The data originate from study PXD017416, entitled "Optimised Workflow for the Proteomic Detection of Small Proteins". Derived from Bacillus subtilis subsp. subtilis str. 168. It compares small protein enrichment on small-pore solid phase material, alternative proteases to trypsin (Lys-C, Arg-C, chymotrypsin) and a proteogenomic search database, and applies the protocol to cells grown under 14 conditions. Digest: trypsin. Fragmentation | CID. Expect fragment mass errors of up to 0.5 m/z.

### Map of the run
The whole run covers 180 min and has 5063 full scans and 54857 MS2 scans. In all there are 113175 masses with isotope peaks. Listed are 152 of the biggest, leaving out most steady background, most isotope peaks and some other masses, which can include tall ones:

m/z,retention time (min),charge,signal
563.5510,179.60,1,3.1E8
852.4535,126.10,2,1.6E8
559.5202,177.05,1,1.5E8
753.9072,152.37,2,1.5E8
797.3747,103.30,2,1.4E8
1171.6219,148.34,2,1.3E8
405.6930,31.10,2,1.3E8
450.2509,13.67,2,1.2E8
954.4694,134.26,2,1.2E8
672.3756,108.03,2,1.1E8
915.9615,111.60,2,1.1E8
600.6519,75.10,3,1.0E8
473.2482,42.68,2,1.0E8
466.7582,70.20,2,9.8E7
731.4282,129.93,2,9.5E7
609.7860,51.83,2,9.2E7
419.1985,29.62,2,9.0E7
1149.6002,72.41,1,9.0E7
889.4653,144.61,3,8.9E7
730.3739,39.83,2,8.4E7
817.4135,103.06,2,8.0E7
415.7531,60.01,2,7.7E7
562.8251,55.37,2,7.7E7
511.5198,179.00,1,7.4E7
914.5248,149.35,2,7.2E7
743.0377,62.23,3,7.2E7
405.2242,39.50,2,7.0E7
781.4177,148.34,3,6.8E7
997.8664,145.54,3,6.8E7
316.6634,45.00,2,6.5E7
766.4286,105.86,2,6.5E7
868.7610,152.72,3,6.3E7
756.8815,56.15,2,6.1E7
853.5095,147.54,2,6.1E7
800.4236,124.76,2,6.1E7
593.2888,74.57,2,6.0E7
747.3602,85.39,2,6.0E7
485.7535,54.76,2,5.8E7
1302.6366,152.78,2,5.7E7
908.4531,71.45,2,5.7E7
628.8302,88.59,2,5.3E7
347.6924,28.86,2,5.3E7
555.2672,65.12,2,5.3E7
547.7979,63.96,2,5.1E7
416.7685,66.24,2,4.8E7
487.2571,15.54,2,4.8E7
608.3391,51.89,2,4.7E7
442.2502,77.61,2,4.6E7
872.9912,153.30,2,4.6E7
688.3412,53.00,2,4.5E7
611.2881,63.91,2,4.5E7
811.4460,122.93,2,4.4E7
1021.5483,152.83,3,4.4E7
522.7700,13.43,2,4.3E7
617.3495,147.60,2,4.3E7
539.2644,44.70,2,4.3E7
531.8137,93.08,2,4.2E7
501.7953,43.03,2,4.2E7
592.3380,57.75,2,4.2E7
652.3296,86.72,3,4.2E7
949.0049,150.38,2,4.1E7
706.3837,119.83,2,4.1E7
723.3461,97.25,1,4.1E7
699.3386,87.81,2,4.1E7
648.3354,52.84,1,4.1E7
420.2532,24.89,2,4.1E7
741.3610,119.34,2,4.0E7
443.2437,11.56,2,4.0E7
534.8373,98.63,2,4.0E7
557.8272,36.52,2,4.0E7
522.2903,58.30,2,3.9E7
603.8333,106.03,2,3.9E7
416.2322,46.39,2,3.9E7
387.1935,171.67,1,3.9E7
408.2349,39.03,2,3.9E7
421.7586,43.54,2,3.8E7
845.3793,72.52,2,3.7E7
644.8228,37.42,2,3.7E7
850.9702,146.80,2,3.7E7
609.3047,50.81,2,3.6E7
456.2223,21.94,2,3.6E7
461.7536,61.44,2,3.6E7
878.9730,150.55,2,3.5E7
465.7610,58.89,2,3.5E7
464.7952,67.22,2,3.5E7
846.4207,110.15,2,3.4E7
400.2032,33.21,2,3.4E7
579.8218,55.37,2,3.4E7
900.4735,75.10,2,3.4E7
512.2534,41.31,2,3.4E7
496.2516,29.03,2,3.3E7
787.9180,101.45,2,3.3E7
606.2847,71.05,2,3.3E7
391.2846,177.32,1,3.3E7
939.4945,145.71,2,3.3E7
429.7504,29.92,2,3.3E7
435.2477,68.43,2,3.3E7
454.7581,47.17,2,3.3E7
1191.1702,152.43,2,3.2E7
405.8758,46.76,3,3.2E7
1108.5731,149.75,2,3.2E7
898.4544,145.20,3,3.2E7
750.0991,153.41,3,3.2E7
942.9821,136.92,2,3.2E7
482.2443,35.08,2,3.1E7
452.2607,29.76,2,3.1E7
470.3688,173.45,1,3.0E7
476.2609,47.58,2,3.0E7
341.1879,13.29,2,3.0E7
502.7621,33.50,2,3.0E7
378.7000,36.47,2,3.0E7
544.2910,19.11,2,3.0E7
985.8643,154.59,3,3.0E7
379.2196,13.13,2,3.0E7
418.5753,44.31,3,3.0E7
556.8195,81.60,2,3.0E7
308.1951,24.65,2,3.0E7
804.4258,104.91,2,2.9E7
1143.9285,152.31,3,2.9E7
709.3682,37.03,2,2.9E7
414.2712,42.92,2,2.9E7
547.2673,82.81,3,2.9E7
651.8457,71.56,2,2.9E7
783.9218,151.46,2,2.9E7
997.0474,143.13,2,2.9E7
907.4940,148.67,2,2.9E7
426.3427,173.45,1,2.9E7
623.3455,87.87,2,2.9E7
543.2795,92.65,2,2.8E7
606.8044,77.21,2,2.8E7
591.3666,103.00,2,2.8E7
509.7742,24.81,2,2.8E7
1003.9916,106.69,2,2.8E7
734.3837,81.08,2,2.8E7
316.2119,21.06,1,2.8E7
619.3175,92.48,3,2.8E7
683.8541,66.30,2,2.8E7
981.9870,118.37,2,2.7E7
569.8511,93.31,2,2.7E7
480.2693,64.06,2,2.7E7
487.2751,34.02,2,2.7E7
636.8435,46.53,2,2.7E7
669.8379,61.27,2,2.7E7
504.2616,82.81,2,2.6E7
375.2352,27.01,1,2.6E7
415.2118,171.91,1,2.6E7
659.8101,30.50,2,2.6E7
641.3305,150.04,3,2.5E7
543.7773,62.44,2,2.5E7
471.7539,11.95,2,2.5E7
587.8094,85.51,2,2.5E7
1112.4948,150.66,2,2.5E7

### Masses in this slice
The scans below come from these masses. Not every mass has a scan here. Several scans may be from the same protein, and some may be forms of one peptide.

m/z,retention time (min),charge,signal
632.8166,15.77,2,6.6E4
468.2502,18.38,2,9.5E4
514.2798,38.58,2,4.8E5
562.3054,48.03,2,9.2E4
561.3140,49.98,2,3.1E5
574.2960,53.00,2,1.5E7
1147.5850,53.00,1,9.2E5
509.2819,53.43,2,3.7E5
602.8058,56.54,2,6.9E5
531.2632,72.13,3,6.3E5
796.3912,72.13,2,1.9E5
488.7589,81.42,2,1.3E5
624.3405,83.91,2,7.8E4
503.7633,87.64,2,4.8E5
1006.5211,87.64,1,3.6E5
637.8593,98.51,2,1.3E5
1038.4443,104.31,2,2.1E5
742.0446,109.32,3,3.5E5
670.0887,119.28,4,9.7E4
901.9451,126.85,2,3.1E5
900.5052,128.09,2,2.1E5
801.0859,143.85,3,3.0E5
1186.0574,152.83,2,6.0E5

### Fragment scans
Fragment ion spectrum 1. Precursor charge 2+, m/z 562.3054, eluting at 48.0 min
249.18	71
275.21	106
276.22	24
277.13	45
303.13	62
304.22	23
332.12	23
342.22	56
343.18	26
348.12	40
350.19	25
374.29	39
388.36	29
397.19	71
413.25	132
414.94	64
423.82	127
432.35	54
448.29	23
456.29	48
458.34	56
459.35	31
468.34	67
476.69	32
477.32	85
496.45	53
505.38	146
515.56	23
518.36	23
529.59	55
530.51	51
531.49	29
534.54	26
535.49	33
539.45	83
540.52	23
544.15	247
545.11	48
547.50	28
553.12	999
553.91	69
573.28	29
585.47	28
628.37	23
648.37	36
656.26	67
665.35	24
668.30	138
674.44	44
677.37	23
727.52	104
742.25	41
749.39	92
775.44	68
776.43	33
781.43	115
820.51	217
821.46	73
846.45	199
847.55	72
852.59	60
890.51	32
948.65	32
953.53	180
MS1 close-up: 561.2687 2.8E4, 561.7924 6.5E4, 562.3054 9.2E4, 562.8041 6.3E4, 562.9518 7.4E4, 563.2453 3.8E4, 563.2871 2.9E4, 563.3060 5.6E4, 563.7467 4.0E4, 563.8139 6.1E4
Hits:
* AVTAIEAAYSK (almost certain, 99%)
Annotation:
* 553.12 = parent-H2O^2
* 953.53 = y9
* 668.30 = y6
* 781.43 = y7
* 727.52 = b8
* 477.32 = y9^2
* 539.45 = y5
* 397.19 = y3
* 468.34 = y4
* 656.26 = b7
* 852.59 = y8
* 456.29 = b5
* 890.51 = b9
* 585.47 = b6
* 540.52 = y5+i

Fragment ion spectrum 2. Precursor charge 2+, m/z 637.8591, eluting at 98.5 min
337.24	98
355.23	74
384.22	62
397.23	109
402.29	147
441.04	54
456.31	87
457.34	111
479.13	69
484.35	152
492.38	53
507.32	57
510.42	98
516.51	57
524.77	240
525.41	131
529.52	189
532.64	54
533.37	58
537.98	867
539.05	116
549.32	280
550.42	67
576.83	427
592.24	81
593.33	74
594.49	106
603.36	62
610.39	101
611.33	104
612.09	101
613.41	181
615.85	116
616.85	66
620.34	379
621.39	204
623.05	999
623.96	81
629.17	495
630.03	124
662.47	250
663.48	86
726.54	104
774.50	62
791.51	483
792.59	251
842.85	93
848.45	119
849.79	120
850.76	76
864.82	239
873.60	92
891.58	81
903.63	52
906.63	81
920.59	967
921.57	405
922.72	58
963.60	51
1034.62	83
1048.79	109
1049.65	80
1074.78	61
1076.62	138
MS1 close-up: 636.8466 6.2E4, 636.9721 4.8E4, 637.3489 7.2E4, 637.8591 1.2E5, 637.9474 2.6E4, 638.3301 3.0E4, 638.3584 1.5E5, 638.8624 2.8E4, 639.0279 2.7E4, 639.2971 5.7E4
Hits:
* [+26.0157]-SLKEELFNLR (more likely than not, 70%)
* another sequence or form (less likely, 30%)
Annotation:
* 920.59 = y7
* 629.17 = parent-H2O^2
* 791.51 = y6
* 921.57 = y7+i
* 549.32 = y4
* 792.59 = y6+i
* 662.47 = y5
* 613.41 = b5
* 484.35 = b4
* 402.29 = y3
* 1048.79 = y8
* 726.54 = b6
* 337.24 = b3-H2O
* 873.60 = b7
* 456.31 = a4
* 663.48 = y5+i
* 1049.65 = y8+i
* 355.23 = b3
* 550.42 = y4+i
* 384.22 = y3-H2O
* 774.50 = y6-NH3
* 903.63 = y7-NH3

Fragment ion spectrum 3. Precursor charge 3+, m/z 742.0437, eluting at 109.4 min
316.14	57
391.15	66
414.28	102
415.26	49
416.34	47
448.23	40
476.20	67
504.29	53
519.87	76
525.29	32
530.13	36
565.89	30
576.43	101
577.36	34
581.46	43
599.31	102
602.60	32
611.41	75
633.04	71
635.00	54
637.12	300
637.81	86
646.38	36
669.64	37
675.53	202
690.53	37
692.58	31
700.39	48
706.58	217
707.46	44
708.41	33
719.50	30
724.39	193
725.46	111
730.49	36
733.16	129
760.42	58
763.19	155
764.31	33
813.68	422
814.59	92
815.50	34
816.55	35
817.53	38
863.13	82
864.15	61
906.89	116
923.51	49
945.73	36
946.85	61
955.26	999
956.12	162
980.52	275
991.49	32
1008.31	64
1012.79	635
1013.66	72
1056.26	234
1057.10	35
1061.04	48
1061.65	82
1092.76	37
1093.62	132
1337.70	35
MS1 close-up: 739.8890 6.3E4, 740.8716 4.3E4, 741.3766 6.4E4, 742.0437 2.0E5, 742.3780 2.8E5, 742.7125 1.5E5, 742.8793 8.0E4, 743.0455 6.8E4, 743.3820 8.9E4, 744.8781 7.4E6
Hits:
* LSDPSVTLFILC[+57.0215]NPHNPSGR (almost certain, 99%)
Annotation:
* 955.26 = y17^2
* 1012.79 = y18^2
* 813.68 = y14^2
* 637.12 = y17^3
* 1056.26 = y19^2
* 706.58 = y12^2
* 675.53 = y18^3
* 763.19 = y13^2
* 906.89 = y16^2
* 599.31 = b6
* 576.43 = y10^2
* 863.13 = y15^2
* 519.87 = y9^2
* 633.04 = y11^2
* 316.14 = b3
* 700.39 = b7
* 530.13 = y5

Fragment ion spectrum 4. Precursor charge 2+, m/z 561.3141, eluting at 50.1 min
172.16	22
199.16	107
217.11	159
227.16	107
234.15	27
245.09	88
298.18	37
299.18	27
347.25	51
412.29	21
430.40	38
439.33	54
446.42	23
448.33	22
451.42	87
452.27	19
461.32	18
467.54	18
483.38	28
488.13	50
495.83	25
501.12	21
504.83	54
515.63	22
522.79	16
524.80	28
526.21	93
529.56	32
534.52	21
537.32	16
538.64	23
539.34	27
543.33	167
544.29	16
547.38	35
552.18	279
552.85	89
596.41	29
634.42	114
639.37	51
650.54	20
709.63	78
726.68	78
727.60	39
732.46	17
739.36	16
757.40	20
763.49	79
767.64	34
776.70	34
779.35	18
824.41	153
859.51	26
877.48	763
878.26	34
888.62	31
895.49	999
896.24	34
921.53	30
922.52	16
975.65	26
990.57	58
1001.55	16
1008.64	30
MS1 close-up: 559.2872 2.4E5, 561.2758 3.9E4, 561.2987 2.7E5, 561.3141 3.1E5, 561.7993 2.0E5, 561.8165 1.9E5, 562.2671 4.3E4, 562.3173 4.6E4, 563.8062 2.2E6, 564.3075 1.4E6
Hits:
* IIAGQLSYEK (almost certain, 99%)
Annotation:
* 895.49 = y8
* 552.18 = parent-H2O^2
* 824.41 = y7
* 199.16 = a2
* 227.16 = b2
* 526.21 = y4
* 990.57 = y9-H2O
* 504.83 = y9^2
* 639.37 = y5
* 298.18 = b3
* 1008.64 = y9
* 596.41 = b6
* 483.38 = b5
* 975.65 = b9
* 448.33 = y8^2

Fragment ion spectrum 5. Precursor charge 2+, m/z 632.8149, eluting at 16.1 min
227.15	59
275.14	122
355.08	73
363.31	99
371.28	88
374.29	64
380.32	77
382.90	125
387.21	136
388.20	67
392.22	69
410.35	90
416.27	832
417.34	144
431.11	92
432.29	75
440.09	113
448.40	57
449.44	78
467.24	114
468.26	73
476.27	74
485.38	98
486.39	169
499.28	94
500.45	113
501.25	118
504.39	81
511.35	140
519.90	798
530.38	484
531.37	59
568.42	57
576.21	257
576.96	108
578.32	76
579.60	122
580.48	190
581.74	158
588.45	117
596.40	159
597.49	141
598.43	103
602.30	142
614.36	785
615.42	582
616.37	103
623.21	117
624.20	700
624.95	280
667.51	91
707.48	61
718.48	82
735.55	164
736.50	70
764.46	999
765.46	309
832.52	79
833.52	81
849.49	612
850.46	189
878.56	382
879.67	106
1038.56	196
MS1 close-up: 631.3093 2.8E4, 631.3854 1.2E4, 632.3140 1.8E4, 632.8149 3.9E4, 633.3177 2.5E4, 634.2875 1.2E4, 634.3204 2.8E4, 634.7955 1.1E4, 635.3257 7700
Against scan 3, the neutral mass is about 959.49 Da lighter. The peaks in common include that scan's y5 and y9^2. Moved by the same mass, divided by the ion's charge: that scan's y15^2 to 382.90 (y7^2 here).
Hits:
* ILC[+57.0215]NPHNPSGR (almost certain, 99%)
Annotation:
* 764.46 = y7
* 416.27 = y4
* 519.90 = y9^2
* 624.20 = parent-H2O^2
* 849.49 = b7
* 530.38 = y5
* 878.56 = y8
* 765.46 = y7+i
* 1038.56 = y9
* 850.46 = b7+i
* 735.55 = b6
* 417.34 = y4+i
* 387.21 = b3
* 382.90 = y7^2
* 501.25 = b4
* 440.09 = y8^2
* 879.67 = y8+i
* 667.51 = y6
* 718.48 = b6-NH3
* 832.52 = b7-NH3
* 736.50 = b6+i
* 707.48 = a6
* 227.15 = b2
* 531.37 = y5+i

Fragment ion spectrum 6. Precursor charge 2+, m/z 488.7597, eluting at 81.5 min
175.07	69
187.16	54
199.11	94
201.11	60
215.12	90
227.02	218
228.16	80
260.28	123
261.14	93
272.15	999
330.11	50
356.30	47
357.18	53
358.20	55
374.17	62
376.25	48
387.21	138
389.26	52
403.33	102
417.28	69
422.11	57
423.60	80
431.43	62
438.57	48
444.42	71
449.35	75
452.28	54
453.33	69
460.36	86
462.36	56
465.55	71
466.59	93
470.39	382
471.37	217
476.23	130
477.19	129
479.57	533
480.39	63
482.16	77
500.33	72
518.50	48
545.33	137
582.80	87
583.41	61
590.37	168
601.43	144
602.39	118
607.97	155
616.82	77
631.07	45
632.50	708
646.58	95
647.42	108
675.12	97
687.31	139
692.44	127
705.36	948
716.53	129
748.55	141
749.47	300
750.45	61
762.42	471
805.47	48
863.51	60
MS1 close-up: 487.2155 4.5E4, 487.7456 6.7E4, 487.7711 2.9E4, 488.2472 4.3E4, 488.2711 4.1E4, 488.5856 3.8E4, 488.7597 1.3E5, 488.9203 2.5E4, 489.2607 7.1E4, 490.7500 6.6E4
Hits:
* LTDFLDPR (almost certain, 99%)
Annotation:
* 272.15 = y2
* 705.36 = b6
* 479.57 = parent-H2O^2
* 762.42 = y6
* 590.37 = b5
* 687.31 = b6-H2O
* 387.21 = y3
* 647.42 = y5
* 215.12 = b2
* 500.33 = y4
* 175.07 = y1
* 863.51 = y7
* 187.16 = a2
* 330.11 = b3

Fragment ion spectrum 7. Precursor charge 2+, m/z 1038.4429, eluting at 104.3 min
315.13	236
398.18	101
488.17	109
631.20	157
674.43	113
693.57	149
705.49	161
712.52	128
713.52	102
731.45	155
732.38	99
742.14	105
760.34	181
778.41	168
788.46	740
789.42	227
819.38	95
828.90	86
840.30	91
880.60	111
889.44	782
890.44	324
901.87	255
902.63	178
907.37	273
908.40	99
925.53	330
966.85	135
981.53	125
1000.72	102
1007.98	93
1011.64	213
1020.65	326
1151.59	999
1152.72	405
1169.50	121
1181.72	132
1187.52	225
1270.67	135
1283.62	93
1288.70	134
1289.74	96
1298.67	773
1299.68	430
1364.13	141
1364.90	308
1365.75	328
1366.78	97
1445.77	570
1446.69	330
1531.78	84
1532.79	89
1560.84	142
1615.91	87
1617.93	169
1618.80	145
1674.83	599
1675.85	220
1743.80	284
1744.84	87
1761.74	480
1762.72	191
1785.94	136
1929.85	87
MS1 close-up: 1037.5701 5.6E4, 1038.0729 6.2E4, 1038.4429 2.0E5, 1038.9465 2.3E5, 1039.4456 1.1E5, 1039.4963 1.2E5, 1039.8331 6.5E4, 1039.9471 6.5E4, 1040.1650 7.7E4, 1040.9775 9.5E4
Hits:
* SGEQGGDFFDFTGGETEPAK (almost certain, 99%)
Annotation:
* 1151.59 = y11
* 889.44 = y9
* 1298.67 = y12
* 788.46 = y8
* 1674.83 = y16
* 1445.77 = y13
* 1761.74 = b17
* 1299.68 = y12+i
* 1152.72 = y11+i
* 1446.69 = y13+i
* 925.53 = b9
* 890.44 = y9+i
* 1743.80 = b17-H2O
* 907.37 = b9-H2O
* 901.87 = y17^2
* 315.13 = y3
* 789.42 = y8+i
* 1187.52 = b11
* 1675.85 = y16+i
* 1762.72 = b17+i
* 760.34 = b8-H2O
* 778.41 = b8
* 631.20 = b7
* 731.45 = y7
* 1560.84 = y14
* 1288.70 = b12
* 1169.50 = b11-H2O
* 674.43 = y6
* 1289.74 = b12+i
* 1532.79 = b15+i
* 1929.85 = b19
* 1744.84 = b17-H2O+i
* 828.90 = y16-H2O^2
* 1531.78 = b15

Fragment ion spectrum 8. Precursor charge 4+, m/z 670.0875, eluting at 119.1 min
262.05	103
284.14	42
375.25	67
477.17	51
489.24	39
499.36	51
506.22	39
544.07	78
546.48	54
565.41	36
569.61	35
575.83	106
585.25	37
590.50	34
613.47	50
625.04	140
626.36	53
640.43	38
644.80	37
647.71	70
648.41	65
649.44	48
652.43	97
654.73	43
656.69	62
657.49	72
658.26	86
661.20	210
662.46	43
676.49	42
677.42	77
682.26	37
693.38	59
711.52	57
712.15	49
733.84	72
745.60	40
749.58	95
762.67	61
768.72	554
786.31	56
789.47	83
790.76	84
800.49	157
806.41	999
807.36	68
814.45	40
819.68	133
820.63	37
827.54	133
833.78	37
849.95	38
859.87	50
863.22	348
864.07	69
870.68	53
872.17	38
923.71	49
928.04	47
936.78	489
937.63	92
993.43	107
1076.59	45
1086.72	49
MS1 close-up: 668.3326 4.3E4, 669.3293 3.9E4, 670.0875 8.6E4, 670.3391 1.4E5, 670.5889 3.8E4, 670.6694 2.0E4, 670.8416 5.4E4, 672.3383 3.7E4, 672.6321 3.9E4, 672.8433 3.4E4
Hits:
* TC[+57.0215]LGNFLFSGDDVLKPVHSLSGGEK (almost certain, 99%)
Annotation:
* 806.41 = b7
* 768.72 = y22^3
* 936.78 = y18^2
* 863.22 = y17^2
* 625.04 = y18^3
* 819.68 = y16^2
* 993.43 = y19^2 or y10-NH3
* 575.83 = y17^3
* 262.05 = b2
* 749.58 = y21^3
* 790.76 = y15^2
* 789.47 = b7-NH3
* 677.42 = y7
* 807.36 = b7+i
* 375.25 = b3
* 693.38 = b6
* 626.36 = y12^2
* 477.17 = y5
* 814.45 = y8

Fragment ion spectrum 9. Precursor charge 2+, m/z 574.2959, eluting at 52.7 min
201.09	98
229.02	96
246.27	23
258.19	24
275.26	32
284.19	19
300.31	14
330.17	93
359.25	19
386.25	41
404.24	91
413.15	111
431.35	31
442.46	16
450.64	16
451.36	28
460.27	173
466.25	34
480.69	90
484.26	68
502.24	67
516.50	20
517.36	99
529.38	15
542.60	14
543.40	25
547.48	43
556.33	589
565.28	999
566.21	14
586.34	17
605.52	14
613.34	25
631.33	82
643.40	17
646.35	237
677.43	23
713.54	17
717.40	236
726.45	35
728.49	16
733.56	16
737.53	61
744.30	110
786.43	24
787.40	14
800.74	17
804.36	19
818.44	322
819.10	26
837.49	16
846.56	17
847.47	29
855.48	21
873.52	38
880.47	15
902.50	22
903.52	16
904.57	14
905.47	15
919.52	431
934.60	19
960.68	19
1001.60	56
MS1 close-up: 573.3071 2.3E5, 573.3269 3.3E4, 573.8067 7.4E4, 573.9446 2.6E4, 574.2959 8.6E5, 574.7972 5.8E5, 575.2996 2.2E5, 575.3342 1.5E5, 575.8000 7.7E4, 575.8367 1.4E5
Hits:
* DLTTAEIEQK (almost certain, 99%)
Annotation:
* 565.28 = parent-H2O^2
* 919.52 = y8
* 818.44 = y7
* 646.35 = y5
* 717.40 = y6
* 460.27 = y8^2
* 413.15 = b4-H2O
* 744.30 = b7
* 517.36 = y4
* 201.09 = a2
* 229.02 = b2
* 330.17 = b3
* 404.24 = y3
* 631.33 = b6
* 484.26 = b5-H2O
* 502.24 = b5
* 1001.60 = b9
* 386.25 = y3-H2O
* 873.52 = b8
* 726.45 = b7-H2O
* 275.26 = y2
* 431.35 = b4
* 613.34 = b6-H2O
* 258.19 = y2-NH3
* 902.50 = y8-NH3
* 855.48 = b8-H2O
* 903.52 = y8-NH3+i

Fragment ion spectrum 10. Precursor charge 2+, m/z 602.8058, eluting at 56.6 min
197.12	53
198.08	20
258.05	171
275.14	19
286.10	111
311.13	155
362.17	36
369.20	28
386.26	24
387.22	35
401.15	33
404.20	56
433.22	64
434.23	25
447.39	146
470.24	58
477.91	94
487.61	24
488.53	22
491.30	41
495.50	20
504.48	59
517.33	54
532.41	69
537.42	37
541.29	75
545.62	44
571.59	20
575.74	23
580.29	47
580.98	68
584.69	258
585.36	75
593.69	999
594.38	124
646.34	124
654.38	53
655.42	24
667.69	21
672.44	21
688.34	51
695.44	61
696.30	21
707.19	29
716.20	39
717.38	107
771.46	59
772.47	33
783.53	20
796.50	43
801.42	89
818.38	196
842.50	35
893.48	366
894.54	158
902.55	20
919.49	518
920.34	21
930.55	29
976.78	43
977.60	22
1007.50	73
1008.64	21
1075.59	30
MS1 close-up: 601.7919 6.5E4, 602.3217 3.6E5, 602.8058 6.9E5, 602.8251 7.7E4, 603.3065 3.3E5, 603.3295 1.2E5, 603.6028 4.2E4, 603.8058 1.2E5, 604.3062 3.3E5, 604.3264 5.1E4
Against scan 9, the neutral mass is about 57.02 Da heavier. The peaks in common include that scan's y2, y3, y4, y5, y6, y7 and y8. Moved by the same mass: scan 9's b2 to 286.10, b6 to 688.34, b7 to 801.42, b8 to 930.55.
Hits:
* [+57.0215]-DLTTAEIEQK (about even, 50%)
* D[+57.0215]LTTAEIEQK (less likely, 10%)
* another sequence or form (about even, 40%)
Annotation (top candidate):
* 593.69 = parent-H2O^2
* 919.49 = y8
* 818.38 = y7
* 258.05 = a2 or y2-NH3
* 646.34 = y5
* 286.10 = b2
* 717.38 = y6
* 801.42 = b7
* 541.29 = b5-H2O
* 470.24 = b4-H2O
* 404.20 = y3
* 517.33 = y4
* 688.34 = b6
* 930.55 = b8
* 369.20 = b3-H2O
* 386.26 = y3-H2O
* 920.34 = y8+i
* 783.53 = b7-H2O
* 275.14 = y2

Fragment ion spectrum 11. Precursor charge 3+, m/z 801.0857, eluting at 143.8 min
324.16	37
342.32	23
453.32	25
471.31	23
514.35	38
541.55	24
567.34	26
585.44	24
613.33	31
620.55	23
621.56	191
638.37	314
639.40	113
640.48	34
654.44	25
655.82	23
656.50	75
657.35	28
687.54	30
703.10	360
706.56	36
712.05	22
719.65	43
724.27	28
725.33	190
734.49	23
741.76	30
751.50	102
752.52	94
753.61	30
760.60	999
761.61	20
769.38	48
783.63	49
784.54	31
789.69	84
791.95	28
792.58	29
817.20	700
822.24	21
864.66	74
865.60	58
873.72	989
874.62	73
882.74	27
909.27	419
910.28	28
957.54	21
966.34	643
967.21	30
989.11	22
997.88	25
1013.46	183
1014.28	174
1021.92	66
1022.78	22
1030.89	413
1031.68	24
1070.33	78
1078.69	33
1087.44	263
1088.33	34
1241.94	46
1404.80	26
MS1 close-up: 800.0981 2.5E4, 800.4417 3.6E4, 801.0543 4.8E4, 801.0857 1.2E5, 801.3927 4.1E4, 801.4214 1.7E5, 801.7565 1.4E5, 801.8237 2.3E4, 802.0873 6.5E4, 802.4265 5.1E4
Hits:
* EVLENALIDYPGTLLFVSHDR (almost certain, 99%)
Annotation:
* 760.60 = y6 or y13^2
* 873.72 = y7 or y15^2
* 817.20 = y14^2
* 966.34 = y17^2
* 909.27 = y16^2
* 1030.89 = y18^2
* 703.10 = y12^2
* 638.37 = b6-H2O
* 1087.44 = y19^2
* 621.56 = y11^2
* 725.33 = y19^3
* 639.40 = b6-H2O+i
* 751.50 = b7-H2O or y13-H2O^2
* 656.50 = b6
* 1241.94 = y11
* 514.35 = y4
* 613.33 = y5
* 657.35 = b6+i
* 882.74 = b8
* 567.34 = b5-H2O
* 1404.80 = y12
* 453.32 = b4-H2O
* 585.44 = b5
* 471.31 = b4
* 342.32 = b3

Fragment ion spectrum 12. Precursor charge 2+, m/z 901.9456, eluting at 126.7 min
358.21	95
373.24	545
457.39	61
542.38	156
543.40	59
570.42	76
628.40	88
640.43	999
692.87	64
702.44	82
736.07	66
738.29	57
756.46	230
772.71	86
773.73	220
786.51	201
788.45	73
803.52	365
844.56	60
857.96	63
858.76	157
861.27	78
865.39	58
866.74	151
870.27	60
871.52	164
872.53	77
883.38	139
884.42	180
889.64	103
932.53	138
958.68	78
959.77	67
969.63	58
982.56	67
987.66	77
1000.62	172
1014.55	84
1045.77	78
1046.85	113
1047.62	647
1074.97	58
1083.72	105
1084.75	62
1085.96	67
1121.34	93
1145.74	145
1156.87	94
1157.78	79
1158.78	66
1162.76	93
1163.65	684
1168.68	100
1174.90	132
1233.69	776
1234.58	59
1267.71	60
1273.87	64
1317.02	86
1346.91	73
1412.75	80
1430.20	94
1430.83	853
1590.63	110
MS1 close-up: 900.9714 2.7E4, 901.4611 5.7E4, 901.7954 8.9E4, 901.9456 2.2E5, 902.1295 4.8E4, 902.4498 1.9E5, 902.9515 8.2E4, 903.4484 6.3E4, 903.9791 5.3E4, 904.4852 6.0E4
Hits:
* VLDELWDEYPGLPEK (almost certain, 99%)
Annotation:
* 640.43 = y6
* 1430.83 = b12
* 1233.69 = y10
* 1163.65 = b9
* 1047.62 = y9
* 373.24 = y3
* 803.52 = y7
* 756.46 = b6
* 786.51 = y7-NH3
* 1000.62 = b8
* 871.52 = b7
* 542.38 = a5
* 932.53 = y8
* 1412.75 = b12-H2O
* 872.53 = b7+i
* 570.42 = b5
* 982.56 = b8-H2O
* 457.39 = b4
* 1234.58 = y10+i
* 543.40 = y5

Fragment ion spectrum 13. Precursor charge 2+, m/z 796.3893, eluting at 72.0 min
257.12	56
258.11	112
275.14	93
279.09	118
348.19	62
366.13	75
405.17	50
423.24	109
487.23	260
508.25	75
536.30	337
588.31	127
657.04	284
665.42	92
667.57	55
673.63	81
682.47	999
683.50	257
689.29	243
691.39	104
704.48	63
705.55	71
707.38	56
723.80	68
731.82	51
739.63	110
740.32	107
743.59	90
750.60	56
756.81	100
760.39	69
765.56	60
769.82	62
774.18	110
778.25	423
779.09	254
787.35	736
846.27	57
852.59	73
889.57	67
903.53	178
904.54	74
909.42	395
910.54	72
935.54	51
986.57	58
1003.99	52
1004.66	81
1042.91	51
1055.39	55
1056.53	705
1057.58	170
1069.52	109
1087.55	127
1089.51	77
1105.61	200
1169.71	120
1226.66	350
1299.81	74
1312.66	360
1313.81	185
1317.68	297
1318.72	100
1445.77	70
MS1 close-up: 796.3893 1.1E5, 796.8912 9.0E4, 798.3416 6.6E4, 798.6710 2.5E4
Hits:
* LDHGIFGYTTPDQK (almost certain, 99%)
Annotation:
* 682.47 = y12^2
* 787.35 = parent-H2O^2
* 1056.53 = y9
* 909.42 = y8
* 1226.66 = y11
* 536.30 = b5
* 1317.68 = b12
* 487.23 = y4
* 689.29 = y6
* 1105.61 = b10
* 903.53 = b8
* 1057.58 = y9+i
* 1087.55 = b10-H2O
* 588.31 = y5
* 1169.71 = y10
* 258.11 = y2-NH3
* 423.24 = b4
* 740.32 = b7
* 1318.72 = b12+i
* 275.14 = y2
* 665.42 = b6-H2O
* 1004.66 = b9
* 366.13 = b3
* 508.25 = a5
* 904.54 = b8+i
* 852.59 = y7
* 910.54 = y8+i
* 1445.77 = b13
* 348.19 = b3-H2O
* 986.57 = b9-H2O
* 257.12 = y2-H2O
* 405.17 = b4-H2O

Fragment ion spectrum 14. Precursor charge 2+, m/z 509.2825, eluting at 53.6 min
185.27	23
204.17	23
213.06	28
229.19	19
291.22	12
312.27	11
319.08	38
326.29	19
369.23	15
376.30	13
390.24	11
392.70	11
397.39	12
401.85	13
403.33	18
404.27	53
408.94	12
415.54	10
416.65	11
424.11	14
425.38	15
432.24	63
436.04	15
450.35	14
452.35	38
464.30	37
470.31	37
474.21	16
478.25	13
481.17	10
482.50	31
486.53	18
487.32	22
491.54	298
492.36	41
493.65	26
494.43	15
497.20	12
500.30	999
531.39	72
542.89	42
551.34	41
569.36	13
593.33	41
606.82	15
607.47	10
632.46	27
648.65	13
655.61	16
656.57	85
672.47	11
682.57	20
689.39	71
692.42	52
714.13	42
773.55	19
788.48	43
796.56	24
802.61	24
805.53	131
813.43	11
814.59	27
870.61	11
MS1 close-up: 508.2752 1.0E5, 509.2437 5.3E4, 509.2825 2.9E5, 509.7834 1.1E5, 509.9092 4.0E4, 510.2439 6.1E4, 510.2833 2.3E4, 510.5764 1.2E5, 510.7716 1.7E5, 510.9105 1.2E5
Hits:
* QSLGTVLDGK (almost certain, 99%)
Annotation:
* 500.30 = parent-H2O^2
* 531.39 = y5
* 689.39 = y7
* 432.24 = y4
* 319.08 = y3
* 470.31 = b5-NH3
* 814.59 = b8
* 632.46 = y6
* 796.56 = b8-H2O
* 802.61 = y8
* 204.17 = y2
* 487.32 = b5

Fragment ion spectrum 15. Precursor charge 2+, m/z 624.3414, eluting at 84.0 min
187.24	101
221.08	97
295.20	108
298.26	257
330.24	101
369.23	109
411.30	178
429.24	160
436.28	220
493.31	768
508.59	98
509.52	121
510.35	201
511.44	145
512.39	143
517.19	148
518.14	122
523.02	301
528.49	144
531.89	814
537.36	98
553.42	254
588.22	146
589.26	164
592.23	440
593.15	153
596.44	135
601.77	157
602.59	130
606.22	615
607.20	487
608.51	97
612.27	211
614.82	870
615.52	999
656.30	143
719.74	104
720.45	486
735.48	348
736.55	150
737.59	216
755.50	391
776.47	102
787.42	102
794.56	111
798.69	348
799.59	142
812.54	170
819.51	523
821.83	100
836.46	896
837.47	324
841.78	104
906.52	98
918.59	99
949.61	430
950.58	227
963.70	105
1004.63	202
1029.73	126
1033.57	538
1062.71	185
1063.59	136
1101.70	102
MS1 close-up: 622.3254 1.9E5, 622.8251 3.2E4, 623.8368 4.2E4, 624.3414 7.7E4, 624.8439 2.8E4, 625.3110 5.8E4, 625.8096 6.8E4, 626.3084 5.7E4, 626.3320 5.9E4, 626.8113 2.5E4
Hits:
* TIDVVQVGFNR (almost certain, 99%)
Annotation:
* 615.52 = parent-H2O^2
* 493.31 = y4
* 1033.57 = y9
* 819.51 = y7
* 720.45 = y6
* 592.23 = y5
* 755.50 = b7
* 436.28 = y3
* 510.35 = b5-H2O
* 411.30 = b4-H2O
* 812.54 = b8
* 429.24 = b4
* 593.15 = y5+i
* 528.49 = b5
* 656.30 = b6
* 794.56 = b8-H2O
* 187.24 = a2
* 330.24 = b3
* 918.59 = y8

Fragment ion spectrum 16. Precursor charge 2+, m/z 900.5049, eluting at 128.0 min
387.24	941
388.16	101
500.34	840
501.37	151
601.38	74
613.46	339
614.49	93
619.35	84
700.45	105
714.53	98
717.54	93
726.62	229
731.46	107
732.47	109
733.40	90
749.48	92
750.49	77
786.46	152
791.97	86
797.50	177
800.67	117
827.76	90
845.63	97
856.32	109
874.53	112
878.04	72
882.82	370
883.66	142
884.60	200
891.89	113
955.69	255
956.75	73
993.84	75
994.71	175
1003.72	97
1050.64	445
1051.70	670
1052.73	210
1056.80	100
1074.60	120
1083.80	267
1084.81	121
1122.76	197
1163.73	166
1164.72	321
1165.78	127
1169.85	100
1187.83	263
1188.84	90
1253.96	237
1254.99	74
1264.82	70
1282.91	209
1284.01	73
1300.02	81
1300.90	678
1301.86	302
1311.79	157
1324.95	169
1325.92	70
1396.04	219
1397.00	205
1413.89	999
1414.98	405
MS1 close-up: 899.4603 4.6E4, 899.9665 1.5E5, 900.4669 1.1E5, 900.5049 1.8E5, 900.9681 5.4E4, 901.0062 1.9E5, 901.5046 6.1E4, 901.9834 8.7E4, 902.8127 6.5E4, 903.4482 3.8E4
Hits:
* TFNIAGLQASAIIIPDR (almost certain, 99%)
Annotation:
* 1413.89 = b14
* 387.24 = y3
* 500.34 = y4
* 1300.90 = b13
* 1414.98 = b14+i
* 613.46 = y5
* 1301.86 = b13+i
* 1083.80 = y10
* 1187.83 = b12
* 955.69 = y9
* 1253.96 = y12
* 726.62 = y6
* 1396.04 = b14-H2O
* 1282.91 = b13-H2O
* 1397.00 = b14-H2O+i
* 884.60 = y8
* 797.50 = y7
* 1324.95 = y13
* 501.37 = y4+i
* 1084.81 = y10+i
* 1074.60 = b11
* 891.89 = parent-H2O^2
* 700.45 = b7-NH3
* 388.16 = y3+i
* 1169.85 = b12-H2O
* 1056.80 = b11-H2O
* 845.63 = b8
* 1003.72 = b10
* 717.54 = b7
* 614.49 = y5+i
* 1188.84 = b12+i
* 1254.99 = y12+i
* 956.75 = y9+i
* 1284.01 = b13-H2O+i
* 1325.92 = y13+i

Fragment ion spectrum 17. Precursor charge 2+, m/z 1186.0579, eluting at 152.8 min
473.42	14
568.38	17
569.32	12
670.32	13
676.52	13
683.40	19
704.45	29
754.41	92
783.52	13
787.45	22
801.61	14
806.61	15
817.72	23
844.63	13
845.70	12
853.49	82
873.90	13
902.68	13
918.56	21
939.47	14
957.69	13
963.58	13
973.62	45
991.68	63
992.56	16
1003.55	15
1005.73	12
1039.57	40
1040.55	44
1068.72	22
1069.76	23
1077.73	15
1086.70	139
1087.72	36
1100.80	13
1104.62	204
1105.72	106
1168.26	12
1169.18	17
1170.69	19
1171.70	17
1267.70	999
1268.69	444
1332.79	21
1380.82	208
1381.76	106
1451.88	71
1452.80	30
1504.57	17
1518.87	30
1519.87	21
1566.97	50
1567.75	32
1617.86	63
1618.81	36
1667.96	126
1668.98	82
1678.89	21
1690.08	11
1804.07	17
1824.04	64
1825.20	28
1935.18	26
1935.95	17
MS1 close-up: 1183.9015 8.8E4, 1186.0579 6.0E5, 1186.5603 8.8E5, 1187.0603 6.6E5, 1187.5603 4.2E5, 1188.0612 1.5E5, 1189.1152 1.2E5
Hits:
* TGELFGVTDALPMWVADMDFR (almost certain, 99%)
Annotation:
* 1267.70 = y10
* 1268.69 = y10+i
* 1380.82 = y11
* 1104.62 = b11
* 1086.70 = b11-H2O
* 1667.96 = y14
* 1105.72 = b11+i
* 1381.76 = y11+i
* 754.41 = y6
* 853.49 = y7
* 1668.98 = y14+i
* 1451.88 = y12
* 1824.04 = y16
* 991.68 = b10
* 1617.86 = b15
* 1566.97 = y13
* 973.62 = b10-H2O
* 1039.57 = y8
* 1087.72 = b11-H2O+i
* 1618.81 = b15+i
* 1518.87 = b14
* 1452.80 = y12+i
* 704.45 = b7
* 1825.20 = y16+i
* 1935.18 = b18
* 787.45 = b8-H2O
* 1332.79 = b13
* 1519.87 = b14+i
* 683.40 = y5
* 568.38 = y4
* 992.56 = b10+i

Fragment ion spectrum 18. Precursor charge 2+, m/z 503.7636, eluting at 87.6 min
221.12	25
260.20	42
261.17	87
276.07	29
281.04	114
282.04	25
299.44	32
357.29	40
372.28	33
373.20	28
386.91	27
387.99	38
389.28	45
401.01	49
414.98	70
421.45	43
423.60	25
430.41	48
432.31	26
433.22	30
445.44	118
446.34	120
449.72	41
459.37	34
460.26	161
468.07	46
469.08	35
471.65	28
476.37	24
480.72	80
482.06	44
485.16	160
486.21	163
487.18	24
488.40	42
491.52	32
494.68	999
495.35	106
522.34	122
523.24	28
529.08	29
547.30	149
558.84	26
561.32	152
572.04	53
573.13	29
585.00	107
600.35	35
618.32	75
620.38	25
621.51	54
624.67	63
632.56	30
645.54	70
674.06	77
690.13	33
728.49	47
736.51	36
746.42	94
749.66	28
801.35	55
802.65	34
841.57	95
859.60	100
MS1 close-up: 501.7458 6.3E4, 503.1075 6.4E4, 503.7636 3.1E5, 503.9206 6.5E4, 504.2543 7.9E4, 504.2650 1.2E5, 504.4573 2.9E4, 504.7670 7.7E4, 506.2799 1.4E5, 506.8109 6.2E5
Hits:
* FQLATGQLE (almost certain, 99%)
Annotation:
* 494.68 = parent-H2O^2
* 460.26 = b4
* 561.32 = b5
* 547.30 = y5
* 446.34 = y4
* 859.60 = y8 or b8
* 841.57 = b8-H2O
* 746.42 = b7
* 261.17 = y2
* 728.49 = b7-H2O
* 276.07 = b2
* 432.31 = a4

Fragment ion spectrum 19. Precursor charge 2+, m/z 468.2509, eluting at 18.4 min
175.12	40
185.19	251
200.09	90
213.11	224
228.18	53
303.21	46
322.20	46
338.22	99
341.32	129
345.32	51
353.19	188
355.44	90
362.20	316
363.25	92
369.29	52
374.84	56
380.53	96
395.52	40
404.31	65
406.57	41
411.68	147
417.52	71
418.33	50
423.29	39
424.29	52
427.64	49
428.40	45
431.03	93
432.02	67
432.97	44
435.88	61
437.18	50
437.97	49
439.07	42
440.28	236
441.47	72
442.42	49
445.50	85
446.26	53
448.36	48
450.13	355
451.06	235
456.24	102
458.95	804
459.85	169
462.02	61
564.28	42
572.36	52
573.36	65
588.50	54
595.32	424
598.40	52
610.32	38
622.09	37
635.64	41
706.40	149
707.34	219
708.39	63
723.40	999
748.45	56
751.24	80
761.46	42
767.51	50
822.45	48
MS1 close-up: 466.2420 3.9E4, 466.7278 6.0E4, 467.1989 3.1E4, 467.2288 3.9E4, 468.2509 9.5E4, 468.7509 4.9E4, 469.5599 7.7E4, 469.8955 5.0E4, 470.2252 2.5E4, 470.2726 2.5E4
Hits:
* IVQEQYR (highly likely, 95%)
Annotation:
* 723.40 = y5
* 458.95 = parent-H2O^2
* 595.32 = y4
* 362.20 = y5^2
* 185.19 = a2
* 213.11 = b2
* 353.19 = y5-H2O^2
* 706.40 = y5-NH3
* 411.68 = y6^2
* 341.32 = b3
* 338.22 = y2
* 598.40 = b5
* 822.45 = y6
* 448.36 = y3-H2O
* 761.46 = b6
* 175.12 = y1

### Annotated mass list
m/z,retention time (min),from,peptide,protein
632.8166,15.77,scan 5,ILC[+57.0215]NPHNPSGR,patB
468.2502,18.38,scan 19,IVQEQYR,rqcP2
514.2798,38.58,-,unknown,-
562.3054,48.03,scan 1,AVTAIEAAYSK,patB
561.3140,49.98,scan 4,IIAGQLSYEK,ydiF
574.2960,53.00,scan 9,DLTTAEIEQK,rpmC
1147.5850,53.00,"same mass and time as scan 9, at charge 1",DLTTAEIEQK,rpmC
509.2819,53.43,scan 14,QSLGTVLDGK,flgK
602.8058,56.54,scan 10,[+57.0215]-DLTTAEIEQK (uncertain),"rpmC, if the peptide is right"
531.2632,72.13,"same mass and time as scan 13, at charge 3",LDHGIFGYTTPDQK,patB
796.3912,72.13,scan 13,LDHGIFGYTTPDQK,patB
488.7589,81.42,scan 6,LTDFLDPR,rqcP2
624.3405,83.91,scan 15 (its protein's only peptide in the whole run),TIDVVQVGFNR,yvjA (rests on one peptide)
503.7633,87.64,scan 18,FQLATGQLE,rpmC
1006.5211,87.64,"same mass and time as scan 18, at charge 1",FQLATGQLE,rpmC
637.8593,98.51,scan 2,[+26.0157]-SLKEELFNLR (uncertain),"rpmC, if the peptide is right"
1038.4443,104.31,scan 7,SGEQGGDFFDFTGGETEPAK,flgK
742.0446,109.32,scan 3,LSDPSVTLFILC[+57.0215]NPHNPSGR,patB
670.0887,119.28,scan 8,TC[+57.0215]LGNFLFSGDDVLKPVHSLSGGEK,ydiF
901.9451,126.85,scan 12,VLDELWDEYPGLPEK,ydiF
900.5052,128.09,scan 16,TFNIAGLQASAIIIPDR,patB
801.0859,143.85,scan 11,EVLENALIDYPGTLLFVSHDR,ydiF
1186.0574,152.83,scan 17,TGELFGVTDALPMWVADMDFR,patB

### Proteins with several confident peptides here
- Scans 1, 3, 5, 13, 16 and 17: 6 peptides of Cystathionine beta-lyase PatB (patB, Q08432). These scans cover residues 20-40, 53-66, 156-175, 235-251 and 273-283 of its 387 residues.
- Scans 4, 8, 11 and 12: 4 peptides of Putative ATP-binding protein YdiF (ydiF, O05519). These scans cover residues 48-57, 408-422, 426-450 and 481-501 of its 642 residues.
- Scans 6 and 19: 2 peptides of Ribosome-associated protein quality control protein P2 (rqcP2, P71020). These scans cover residues 25-31 and 34-41 of its 257 residues.
- Scans 7 and 14: 2 peptides of Flagellar hook-associated protein 1 (flgK, P39810). These scans cover residues 253-262 and 350-369 of its 507 residues.
- Scans 9 and 18: 2 peptides of Large ribosomal subunit protein uL29 (rpmC, P12873). These scans cover residues 8-17 and 30-38 of its 66 residues. Scans 2 and 10 may belong here too.